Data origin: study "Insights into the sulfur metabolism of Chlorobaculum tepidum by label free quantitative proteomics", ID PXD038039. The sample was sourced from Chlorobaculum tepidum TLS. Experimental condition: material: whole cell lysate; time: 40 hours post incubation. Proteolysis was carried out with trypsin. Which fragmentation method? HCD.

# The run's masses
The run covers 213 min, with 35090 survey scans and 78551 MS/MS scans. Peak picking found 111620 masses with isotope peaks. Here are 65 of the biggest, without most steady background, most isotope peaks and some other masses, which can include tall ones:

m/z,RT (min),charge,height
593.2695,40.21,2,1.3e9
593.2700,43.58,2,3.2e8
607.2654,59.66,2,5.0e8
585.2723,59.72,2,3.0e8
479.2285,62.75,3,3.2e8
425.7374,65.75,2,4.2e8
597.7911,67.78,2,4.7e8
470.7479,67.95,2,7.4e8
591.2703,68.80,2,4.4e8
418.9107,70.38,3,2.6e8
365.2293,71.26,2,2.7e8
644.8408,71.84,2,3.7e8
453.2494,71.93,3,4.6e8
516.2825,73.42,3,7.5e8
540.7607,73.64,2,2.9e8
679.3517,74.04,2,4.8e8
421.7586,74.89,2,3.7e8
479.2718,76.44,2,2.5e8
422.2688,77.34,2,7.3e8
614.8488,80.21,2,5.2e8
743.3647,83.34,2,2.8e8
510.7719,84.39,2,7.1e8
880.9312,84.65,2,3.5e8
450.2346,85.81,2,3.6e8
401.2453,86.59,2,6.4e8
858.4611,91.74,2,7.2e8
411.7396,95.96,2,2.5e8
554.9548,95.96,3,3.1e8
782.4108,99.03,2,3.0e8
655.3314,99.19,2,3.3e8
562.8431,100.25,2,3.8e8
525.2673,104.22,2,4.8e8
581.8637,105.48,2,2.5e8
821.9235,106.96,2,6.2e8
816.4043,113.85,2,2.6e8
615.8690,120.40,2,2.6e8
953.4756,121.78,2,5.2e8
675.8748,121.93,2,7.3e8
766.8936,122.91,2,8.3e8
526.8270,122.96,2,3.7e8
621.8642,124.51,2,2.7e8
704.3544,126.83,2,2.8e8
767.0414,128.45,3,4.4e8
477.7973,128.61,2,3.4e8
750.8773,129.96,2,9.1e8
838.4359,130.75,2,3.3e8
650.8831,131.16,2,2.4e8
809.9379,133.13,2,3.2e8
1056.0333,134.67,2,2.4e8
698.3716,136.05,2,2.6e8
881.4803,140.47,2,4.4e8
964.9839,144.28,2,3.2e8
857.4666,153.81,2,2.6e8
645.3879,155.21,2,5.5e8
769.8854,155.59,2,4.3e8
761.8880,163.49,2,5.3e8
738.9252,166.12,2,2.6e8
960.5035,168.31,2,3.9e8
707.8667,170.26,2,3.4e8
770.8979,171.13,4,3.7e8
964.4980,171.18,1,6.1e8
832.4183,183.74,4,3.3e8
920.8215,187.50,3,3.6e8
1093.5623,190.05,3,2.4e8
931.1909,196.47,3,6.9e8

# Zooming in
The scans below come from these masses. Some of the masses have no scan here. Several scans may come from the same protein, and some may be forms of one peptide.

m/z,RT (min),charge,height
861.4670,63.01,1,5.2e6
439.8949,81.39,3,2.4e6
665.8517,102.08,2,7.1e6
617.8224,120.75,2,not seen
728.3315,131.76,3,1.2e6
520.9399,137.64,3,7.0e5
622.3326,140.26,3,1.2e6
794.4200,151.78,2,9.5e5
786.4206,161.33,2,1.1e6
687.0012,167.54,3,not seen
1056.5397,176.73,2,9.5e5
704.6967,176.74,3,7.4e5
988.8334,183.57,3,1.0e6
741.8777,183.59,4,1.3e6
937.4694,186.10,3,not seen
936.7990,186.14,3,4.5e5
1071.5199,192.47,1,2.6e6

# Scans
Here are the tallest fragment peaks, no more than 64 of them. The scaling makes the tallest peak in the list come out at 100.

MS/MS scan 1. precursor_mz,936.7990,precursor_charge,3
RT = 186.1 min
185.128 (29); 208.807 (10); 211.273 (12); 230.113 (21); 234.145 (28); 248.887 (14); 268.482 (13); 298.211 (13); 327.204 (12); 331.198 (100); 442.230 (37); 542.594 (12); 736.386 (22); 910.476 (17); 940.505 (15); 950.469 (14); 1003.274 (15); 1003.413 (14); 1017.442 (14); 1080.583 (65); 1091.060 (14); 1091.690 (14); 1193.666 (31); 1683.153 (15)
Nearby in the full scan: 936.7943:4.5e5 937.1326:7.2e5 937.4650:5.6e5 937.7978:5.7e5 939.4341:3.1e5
Interpretation: IAIAAAFHDLGIWTDNTFDYLEPSK (prob. 0.90)
From: HD domain-containing protein (CT1400, Q8KCL5)
Assignments: {"234.15": "y2", "331.20": "y3", "736.39": "y6", "185.13": "b2", "298.21": "b3", "910.48": "b9", "1080.58": "b11", "1193.67": "b12", "442.23": "y4-H2O", "327.20": "internal AIAA"}

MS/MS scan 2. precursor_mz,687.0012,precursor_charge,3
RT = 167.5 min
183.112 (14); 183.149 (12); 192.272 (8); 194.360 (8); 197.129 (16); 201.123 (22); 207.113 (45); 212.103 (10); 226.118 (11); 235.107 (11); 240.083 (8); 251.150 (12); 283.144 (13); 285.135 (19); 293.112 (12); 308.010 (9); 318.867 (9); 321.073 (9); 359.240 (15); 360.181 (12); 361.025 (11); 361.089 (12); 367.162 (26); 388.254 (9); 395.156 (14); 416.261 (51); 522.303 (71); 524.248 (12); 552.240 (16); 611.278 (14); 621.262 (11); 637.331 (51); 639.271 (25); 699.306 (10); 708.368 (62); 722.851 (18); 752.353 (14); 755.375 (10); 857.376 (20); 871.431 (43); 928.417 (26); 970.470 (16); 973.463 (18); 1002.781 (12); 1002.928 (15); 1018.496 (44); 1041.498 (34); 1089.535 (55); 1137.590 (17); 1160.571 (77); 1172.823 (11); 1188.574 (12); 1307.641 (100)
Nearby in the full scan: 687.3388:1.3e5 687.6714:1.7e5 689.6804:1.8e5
Interpretation: LSADDLHFAAFYADYLAR (prob. 0.99)
From: DUF4296 domain-containing protein (CT1210, Q8KD45)
Assignments: {"359.24": "y3", "522.30": "y4", "637.33": "y5", "708.37": "y6", "871.43": "y7", "1018.50": "y8", "1089.54": "y9", "1160.57": "y10", "1307.64": "y11", "722.85": "y12 2+", "973.46": "y17 2+", "201.12": "b2", "752.35": "b7", "970.47": "b9", "1041.50": "b10", "1188.57": "b11", "183.11": "b2-H2O", "207.11": "internal YA-CO", "235.11": "internal YA", "251.15": "internal LH", "285.14": "internal HF"}

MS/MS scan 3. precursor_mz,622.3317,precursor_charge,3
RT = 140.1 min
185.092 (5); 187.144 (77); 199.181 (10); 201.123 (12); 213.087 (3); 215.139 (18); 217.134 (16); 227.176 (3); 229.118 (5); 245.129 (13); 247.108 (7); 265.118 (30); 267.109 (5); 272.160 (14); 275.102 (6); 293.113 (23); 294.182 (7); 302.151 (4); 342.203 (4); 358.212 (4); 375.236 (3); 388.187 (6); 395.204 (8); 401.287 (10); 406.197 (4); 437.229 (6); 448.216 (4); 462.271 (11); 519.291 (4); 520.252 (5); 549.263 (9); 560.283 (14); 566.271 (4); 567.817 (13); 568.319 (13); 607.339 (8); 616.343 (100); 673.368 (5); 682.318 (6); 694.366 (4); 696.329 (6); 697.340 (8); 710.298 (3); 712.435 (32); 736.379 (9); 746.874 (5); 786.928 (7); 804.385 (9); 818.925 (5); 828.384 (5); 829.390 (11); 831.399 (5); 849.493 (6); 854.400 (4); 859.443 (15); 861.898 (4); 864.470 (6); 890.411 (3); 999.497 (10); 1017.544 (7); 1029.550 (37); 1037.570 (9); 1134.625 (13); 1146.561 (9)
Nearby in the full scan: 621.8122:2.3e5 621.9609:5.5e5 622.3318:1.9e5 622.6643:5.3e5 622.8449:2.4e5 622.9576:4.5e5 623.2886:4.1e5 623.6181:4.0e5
Interpretation: EYLLDPPSTHPVDLLR (prob. 0.99)
From: Histidinol-phosphatase (imp, Q8KCJ1)
Assignments: {"401.29": "y3", "712.44": "y6", "849.49": "y7", "1037.57": "y9", "1134.63": "y10", "567.82": "y10 2+", "616.34": "y11 2+", "293.11": "b2", "406.20": "b3", "607.34": "y11-H2O 2+", "275.10": "b2-H2O", "388.19": "b3-H2O", "265.12": "a2", "342.20": "internal LLD", "520.25": "internal PPSTH", "568.32": "y10 2+ 13C"}

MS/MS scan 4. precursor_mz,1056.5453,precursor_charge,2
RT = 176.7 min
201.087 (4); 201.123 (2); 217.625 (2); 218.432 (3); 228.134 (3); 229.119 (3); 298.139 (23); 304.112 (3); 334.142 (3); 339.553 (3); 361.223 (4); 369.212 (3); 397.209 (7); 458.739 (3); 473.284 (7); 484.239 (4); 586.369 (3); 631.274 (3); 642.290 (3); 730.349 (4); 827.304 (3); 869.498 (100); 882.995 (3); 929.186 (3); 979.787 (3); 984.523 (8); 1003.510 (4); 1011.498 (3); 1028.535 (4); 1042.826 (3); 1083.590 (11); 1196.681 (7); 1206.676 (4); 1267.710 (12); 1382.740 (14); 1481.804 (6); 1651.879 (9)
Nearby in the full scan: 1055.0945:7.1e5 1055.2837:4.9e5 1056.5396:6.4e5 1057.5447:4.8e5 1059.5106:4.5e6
Interpretation: PAEVSM[Oxidation]VDALVDPWLGAIGR (prob. 0.99)
From: HD domain-containing protein (CT1400, Q8KCL5)
Assignments: {"473.28": "y5", "586.37": "y6", "869.50": "y8", "984.52": "y9", "1083.59": "y10", "1196.68": "y11", "1267.71": "y12", "1382.74": "y13", "1481.80": "y14", "298.14": "b3", "397.21": "b4", "484.24": "b5", "631.27": "b6", "730.35": "b7", "1651.88": "y16-CH4SO", "369.21": "a4", "201.09": "internal AE", "201.12": "internal EV-CO", "229.12": "internal EV", "334.14": "internal VSM[Oxidation]"}

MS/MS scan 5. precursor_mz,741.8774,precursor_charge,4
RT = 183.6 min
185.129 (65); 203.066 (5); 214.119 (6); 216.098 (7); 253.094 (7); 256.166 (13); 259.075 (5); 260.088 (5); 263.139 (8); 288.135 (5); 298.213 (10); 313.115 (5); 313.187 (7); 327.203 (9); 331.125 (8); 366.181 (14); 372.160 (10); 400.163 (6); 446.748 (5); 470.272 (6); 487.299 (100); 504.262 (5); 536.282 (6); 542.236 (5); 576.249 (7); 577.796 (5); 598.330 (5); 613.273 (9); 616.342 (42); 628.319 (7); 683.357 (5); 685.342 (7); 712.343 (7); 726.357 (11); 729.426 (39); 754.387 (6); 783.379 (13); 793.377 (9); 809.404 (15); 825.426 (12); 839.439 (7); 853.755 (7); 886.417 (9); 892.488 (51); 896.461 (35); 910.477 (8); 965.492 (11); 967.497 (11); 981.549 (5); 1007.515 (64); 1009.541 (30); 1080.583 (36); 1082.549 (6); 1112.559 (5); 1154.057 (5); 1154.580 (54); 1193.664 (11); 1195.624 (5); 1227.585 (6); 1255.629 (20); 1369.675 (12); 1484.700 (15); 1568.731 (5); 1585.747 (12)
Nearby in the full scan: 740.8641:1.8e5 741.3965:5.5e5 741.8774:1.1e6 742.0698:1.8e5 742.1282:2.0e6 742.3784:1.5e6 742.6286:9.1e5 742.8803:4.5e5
Relative to scan 1, this peptide measures about 156.11 Da heavier. The peaks in common include that scan's b2, b3, b9, b11 and b12. Shifted by that mass: scan 1's y3 to 487.30 (y4 here), y6 to 892.49 (y7 here).
Interpretation: IAIAAAFHDLGIWTDNTFDYLEPSKR (prob. 0.99)
From: HD domain-containing protein (CT1400, Q8KCL5)
Assignments: {"487.30": "y4", "616.34": "y5", "729.43": "y6", "892.49": "y7", "446.75": "y7 2+", "1007.52": "y8", "504.26": "y8 2+", "1154.58": "y9", "577.80": "y9 2+", "1255.63": "y10", "628.32": "y10 2+", "1369.68": "y11", "685.34": "y11 2+", "1484.70": "y12", "1585.75": "y13", "793.38": "y13 2+", "886.42": "y14 2+", "1154.06": "y19 2+", "1227.59": "y20 2+", "185.13": "b2", "298.21": "b3", "910.48": "b9", "1080.58": "b11", "1193.66": "b12", "470.27": "y4-NH3", "598.33": "y5-H2O", "1568.73": "y13-NH3", "214.12": "internal AAA", "216.10": "internal NT", "253.09": "internal HD", "256.17": "internal AIA", "288.14": "internal WT", "313.12": "internal TDN-H2O", "313.19": "internal PSK", "327.20": "internal AIAA", "331.13": "internal TDN", "400.16": "internal FHD"}

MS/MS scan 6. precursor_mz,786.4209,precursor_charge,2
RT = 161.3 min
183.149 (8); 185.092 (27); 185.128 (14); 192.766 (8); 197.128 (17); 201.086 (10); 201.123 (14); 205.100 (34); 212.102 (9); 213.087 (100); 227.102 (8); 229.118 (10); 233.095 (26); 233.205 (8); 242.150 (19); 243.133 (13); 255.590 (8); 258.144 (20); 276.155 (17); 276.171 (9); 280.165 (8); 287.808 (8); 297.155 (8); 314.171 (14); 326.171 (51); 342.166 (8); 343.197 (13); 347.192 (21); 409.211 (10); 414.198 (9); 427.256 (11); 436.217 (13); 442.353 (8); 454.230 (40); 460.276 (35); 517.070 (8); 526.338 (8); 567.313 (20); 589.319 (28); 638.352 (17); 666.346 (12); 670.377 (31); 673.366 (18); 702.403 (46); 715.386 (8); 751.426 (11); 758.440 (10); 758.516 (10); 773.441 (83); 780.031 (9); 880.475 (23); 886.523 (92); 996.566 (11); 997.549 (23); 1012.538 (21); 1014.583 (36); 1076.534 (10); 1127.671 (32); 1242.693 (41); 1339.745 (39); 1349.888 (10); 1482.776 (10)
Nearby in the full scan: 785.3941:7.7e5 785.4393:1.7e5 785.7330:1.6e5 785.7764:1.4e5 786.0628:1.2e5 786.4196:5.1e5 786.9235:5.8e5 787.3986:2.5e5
Interpretation: MTPDLQLALELAEK (prob. 0.99)
From: Histidinol-phosphatase (imp, Q8KCJ1)
Assignments: {"276.16": "y2", "347.19": "y3", "460.28": "y4", "589.32": "y5", "702.40": "y6", "773.44": "y7", "886.52": "y8", "1014.58": "y9", "1127.67": "y10", "1242.69": "y11", "1339.75": "y12", "670.38": "y12 2+", "233.10": "b2", "258.14": "y2-H2O", "996.57": "y9-H2O", "997.55": "y9-NH3", "205.10": "a2", "185.09": "internal PD-CO", "185.13": "internal LA", "201.09": "internal AE", "201.12": "internal DL-CO", "213.09": "internal PD", "229.12": "internal DL", "242.15": "internal LQ", "243.13": "internal LE", "314.17": "internal ALE", "326.17": "internal PDL", "427.26": "internal LALE", "454.23": "internal PDLQ", "567.31": "internal PDLQL", "638.35": "internal PDLQLA"}

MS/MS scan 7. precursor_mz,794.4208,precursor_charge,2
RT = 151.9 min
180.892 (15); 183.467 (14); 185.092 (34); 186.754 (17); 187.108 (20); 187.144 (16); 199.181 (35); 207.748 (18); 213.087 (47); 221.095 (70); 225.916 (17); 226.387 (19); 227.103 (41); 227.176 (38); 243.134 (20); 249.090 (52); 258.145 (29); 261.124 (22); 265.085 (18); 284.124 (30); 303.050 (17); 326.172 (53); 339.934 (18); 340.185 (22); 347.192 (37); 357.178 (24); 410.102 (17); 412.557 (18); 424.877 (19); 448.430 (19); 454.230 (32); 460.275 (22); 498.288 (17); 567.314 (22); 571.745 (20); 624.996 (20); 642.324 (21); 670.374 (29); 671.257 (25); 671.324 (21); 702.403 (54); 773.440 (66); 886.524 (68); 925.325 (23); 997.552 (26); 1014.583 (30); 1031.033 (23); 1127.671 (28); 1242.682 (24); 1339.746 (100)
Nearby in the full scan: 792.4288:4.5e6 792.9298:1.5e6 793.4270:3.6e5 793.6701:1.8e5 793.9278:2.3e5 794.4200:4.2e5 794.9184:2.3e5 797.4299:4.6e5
Against scan 6, the neutral mass is about 16.00 Da heavier. Recurring here: scan 6's y6, y7, y8, y9, y10, y11, y12 and y12 2+. Shifted by that mass: scan 6's b2 to 249.09.
Interpretation: M[Oxidation]TPDLQLALELAEK (prob. 0.99)
From: Histidinol-phosphatase (imp, Q8KCJ1)
Assignments: {"347.19": "y3", "460.28": "y4", "702.40": "y6", "773.44": "y7", "886.52": "y8", "1014.58": "y9", "1127.67": "y10", "1242.68": "y11", "1339.75": "y12", "670.37": "y12 2+", "249.09": "b2", "258.15": "y2-H2O", "997.55": "y9-NH3", "185.09": "b2-CH4SO", "221.10": "a2", "213.09": "internal PD", "243.13": "internal LE", "326.17": "internal PDL", "357.18": "internal DLQ", "454.23": "internal PDLQ", "567.31": "internal PDLQL"}

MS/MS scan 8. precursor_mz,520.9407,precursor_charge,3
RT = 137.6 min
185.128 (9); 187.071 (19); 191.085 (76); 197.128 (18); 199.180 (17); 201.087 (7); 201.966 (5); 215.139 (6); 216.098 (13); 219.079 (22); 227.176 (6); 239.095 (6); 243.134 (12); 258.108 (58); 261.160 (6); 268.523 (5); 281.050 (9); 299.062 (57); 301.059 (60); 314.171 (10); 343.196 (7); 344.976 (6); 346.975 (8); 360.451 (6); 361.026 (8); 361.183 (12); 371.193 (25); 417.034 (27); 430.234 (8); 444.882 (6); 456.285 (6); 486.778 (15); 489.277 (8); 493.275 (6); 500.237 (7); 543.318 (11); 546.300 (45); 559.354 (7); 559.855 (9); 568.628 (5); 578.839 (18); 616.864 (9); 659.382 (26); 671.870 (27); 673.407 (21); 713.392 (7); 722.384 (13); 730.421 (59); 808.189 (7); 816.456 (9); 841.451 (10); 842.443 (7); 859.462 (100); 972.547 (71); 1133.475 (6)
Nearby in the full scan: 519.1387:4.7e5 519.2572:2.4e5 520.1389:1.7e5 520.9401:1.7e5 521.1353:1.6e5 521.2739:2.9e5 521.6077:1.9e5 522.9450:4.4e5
Interpretation: SMGEALIEAIGKGER (prob. 0.99)
From: Histidinol-phosphatase (imp, Q8KCJ1)
Assignments: {"361.18": "y3", "489.28": "y4", "546.30": "y5", "659.38": "y6", "730.42": "y7", "859.46": "y8", "430.23": "y8 2+", "972.55": "y9", "486.78": "y9 2+", "543.32": "y10 2+", "578.84": "y11 2+", "671.87": "y13 2+", "219.08": "b2", "713.39": "y7-NH3", "841.45": "y8-H2O", "842.44": "y8-NH3", "191.09": "a2", "185.13": "internal AL", "187.07": "internal GE", "199.18": "internal LI-CO", "201.09": "internal EA", "215.14": "internal IE-CO", "227.18": "internal LI", "243.13": "internal IE", "258.11": "internal GEA", "314.17": "internal EAL", "371.19": "internal GEAL"}

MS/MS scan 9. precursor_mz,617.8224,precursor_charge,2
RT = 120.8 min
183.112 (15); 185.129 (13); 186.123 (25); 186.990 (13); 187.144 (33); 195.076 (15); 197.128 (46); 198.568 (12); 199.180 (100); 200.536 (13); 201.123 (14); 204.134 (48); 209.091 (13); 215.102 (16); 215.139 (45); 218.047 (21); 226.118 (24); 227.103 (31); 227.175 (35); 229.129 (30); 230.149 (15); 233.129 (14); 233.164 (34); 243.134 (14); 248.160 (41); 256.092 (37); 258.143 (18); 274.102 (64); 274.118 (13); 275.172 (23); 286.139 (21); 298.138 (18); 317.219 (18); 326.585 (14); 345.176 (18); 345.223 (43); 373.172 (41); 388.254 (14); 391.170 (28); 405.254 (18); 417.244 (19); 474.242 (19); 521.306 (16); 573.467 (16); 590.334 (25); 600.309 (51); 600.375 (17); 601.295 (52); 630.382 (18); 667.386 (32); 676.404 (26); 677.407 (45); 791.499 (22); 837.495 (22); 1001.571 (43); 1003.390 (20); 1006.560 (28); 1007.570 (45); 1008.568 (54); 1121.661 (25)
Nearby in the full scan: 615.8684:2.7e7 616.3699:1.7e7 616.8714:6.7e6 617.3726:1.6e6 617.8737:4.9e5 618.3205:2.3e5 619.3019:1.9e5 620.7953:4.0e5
Interpretation: SM[Oxidation]GEALIEAIGK (prob. 0.90)
From: Histidinol-phosphatase (imp, Q8KCJ1)
Assignments: {"204.13": "y2", "317.22": "y3", "388.25": "y4", "630.38": "y6", "186.12": "y2-H2O"}

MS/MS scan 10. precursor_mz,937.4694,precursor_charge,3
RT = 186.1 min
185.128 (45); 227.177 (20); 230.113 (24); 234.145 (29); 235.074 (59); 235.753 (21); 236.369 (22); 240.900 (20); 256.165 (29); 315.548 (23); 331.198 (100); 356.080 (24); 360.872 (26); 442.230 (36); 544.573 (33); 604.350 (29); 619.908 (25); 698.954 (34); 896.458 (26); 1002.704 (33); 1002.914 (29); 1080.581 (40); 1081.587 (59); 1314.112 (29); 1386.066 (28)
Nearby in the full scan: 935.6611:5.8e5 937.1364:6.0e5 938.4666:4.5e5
Interpretation: IAIAAAFHDLGIWTDNTFDYLEPSK selected as M+2 (prob. 0.60); alternatively something else (prob. 0.40)
From: HD domain-containing protein (CT1400, Q8KCL5), if the peptide is right
Assignments: {"234.15": "y2", "331.20": "y3", "185.13": "b2", "1080.58": "b11", "442.23": "y4-H2O", "256.17": "internal AIA", "1081.59": "b11 13C"}

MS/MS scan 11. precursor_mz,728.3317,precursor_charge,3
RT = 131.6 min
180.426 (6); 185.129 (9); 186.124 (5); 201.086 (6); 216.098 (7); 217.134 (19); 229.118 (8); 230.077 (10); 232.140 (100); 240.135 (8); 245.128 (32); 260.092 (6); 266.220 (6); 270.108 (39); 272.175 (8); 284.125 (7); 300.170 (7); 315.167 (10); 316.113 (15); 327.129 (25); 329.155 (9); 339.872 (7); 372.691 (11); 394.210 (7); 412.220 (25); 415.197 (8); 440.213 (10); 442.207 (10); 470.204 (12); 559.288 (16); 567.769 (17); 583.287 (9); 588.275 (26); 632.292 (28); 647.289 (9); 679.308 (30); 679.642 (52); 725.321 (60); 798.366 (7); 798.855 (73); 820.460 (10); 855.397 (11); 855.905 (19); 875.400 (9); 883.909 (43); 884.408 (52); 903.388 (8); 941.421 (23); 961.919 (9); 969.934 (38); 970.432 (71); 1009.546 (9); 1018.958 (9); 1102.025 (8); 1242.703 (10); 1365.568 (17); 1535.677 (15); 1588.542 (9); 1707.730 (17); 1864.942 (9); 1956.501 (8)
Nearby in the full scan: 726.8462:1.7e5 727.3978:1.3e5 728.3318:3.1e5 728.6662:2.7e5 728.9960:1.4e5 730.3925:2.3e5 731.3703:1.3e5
Interpretation: FPGDGLFGEEFNERPSGN[Deamidated]GR (prob. 0.95)
From: Histidinol-phosphatase (imp, Q8KCJ1)
Assignments: {"232.14": "y2", "588.28": "y6", "372.69": "y7 2+", "567.77": "y10 2+", "632.29": "y11 2+", "725.32": "y13 2+", "798.86": "y14 2+", "855.40": "y15 2+", "883.91": "y16 2+", "941.42": "y17 2+", "969.93": "y18 2+", "679.31": "y19 3+", "245.13": "b2", "798.37": "b14 2+", "329.16": "y3-H2O", "970.43": "y9-NH3", "875.40": "y16-NH3 2+", "217.13": "a2", "230.08": "internal GDG", "270.11": "internal PGD", "316.11": "internal GEE", "327.13": "internal PGDG", "440.21": "internal PGDGL", "679.64": "y19 3+ 13C", "855.91": "y15 2+ 13C", "884.41": "y16 2+ 13C"}

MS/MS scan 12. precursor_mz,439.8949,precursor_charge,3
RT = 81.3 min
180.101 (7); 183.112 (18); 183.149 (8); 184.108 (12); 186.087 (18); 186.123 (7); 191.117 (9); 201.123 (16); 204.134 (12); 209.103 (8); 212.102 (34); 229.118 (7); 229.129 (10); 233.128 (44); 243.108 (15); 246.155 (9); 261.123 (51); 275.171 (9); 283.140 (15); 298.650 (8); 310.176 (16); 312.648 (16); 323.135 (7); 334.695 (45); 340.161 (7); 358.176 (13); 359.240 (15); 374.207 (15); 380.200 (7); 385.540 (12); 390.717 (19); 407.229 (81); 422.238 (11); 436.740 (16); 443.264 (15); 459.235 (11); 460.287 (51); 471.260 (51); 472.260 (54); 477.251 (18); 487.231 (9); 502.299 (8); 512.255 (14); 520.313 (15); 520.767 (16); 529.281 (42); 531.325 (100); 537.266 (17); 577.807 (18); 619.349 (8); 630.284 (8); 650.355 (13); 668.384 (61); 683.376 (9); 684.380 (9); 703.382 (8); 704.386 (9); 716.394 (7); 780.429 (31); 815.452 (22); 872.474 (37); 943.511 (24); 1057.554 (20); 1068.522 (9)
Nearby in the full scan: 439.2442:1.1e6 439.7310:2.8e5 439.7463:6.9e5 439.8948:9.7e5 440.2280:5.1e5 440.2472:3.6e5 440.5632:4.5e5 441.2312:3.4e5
Interpretation: YPNAGFHATLAR (prob. 0.99)
From: HD domain-containing protein (CT1400, Q8KCL5)
Assignments: {"246.16": "y2", "359.24": "y3", "460.29": "y4", "531.33": "y5", "668.38": "y6", "334.70": "y6 2+", "815.45": "y7", "872.47": "y8", "436.74": "y8 2+", "943.51": "y9", "472.26": "y9 2+", "1057.55": "y10", "529.28": "y10 2+", "577.81": "y11 2+", "385.54": "y11 3+", "261.12": "b2", "229.13": "y2-NH3", "443.26": "y4-NH3", "520.77": "y10-NH3 2+", "233.13": "a2", "184.11": "internal PN-CO", "186.09": "internal NA", "209.10": "internal HA", "212.10": "internal PN", "243.11": "internal NAG", "283.14": "internal PNA", "340.16": "internal PNAG", "487.23": "internal PNAGF"}

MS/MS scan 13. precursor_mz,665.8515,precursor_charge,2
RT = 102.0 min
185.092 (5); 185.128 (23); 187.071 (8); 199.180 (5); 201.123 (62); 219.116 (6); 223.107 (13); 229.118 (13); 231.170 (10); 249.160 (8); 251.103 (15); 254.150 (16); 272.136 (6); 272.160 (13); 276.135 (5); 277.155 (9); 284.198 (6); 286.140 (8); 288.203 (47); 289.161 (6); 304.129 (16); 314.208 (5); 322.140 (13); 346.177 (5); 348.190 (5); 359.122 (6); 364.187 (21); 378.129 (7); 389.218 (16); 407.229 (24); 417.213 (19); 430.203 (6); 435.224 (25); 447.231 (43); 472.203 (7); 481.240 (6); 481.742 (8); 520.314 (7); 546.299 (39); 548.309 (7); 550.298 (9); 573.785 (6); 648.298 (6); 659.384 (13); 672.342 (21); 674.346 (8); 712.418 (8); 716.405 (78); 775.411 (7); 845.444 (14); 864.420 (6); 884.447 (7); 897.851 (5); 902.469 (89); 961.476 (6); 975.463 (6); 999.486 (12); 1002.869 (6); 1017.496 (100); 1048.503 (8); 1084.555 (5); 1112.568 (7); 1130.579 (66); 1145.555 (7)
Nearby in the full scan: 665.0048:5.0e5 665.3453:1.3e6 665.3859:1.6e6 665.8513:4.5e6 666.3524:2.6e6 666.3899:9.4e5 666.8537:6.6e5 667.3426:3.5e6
Interpretation: SIIDGEGLVSANR (prob. 0.99)
From: Histidinol-phosphatase (imp, Q8KCJ1)
Assignments: {"289.16": "y2", "447.23": "y4", "546.30": "y5", "659.38": "y6", "716.41": "y7", "845.44": "y8", "902.47": "y9", "1017.50": "y10", "1130.58": "y11", "201.12": "b2", "314.21": "b3", "272.14": "y2-NH3", "430.20": "y4-NH3", "999.49": "y10-H2O", "1112.57": "y11-H2O", "187.07": "internal GE", "229.12": "internal ID", "286.14": "internal IDG", "359.12": "internal DGEG"}

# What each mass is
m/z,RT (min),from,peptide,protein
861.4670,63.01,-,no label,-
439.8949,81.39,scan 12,YPNAGFHATLAR,HD domain-containing protein (Q8KCL5)
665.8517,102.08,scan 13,SIIDGEGLVSANR,imp
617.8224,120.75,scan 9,SM[Oxidation]GEALIEAIGK,imp
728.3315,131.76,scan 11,FPGDGLFGEEFNERPSGN[Deamidated]GR,imp
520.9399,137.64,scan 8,SMGEALIEAIGKGER,imp
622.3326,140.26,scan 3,EYLLDPPSTHPVDLLR,imp
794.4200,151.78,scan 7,M[Oxidation]TPDLQLALELAEK,imp
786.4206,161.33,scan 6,MTPDLQLALELAEK,imp
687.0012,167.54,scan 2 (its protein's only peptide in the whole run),LSADDLHFAAFYADYLAR,DUF4296 domain-containing protein (Q8KD45) (rests on one peptide)
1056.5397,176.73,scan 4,PAEVSM[Oxidation]VDALVDPWLGAIGR,HD domain-containing protein (Q8KCL5)
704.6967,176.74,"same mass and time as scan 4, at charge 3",PAEVSM[Oxidation]VDALVDPWLGAIGR,HD domain-containing protein (Q8KCL5)
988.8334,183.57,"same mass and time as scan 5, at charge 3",IAIAAAFHDLGIWTDNTFDYLEPSKR,HD domain-containing protein (Q8KCL5)
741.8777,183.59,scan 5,IAIAAAFHDLGIWTDNTFDYLEPSKR,HD domain-containing protein (Q8KCL5)
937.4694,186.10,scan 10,IAIAAAFHDLGIWTDNTFDYLEPSK selected as M+2 (uncertain),"HD domain-containing protein (Q8KCL5), if the peptide is right"
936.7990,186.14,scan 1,IAIAAAFHDLGIWTDNTFDYLEPSK,HD domain-containing protein (Q8KCL5)
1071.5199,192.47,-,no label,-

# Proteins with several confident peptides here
- Scans 1, 4, 5 and 12: 4 peptides of HD domain-containing protein (CT1400, Q8KCL5). These scans cover residues 53-72, 102-127 and 198-209 of its 228 residues. Scan 10 may belong here too.
- Scans 3, 6, 7, 8, 9, 11 and 13: 6 peptides of Histidinol-phosphatase (imp, Q8KCJ1). These scans cover residues 3-16, 60-79, 159-174 and 232-259 of its 261 residues.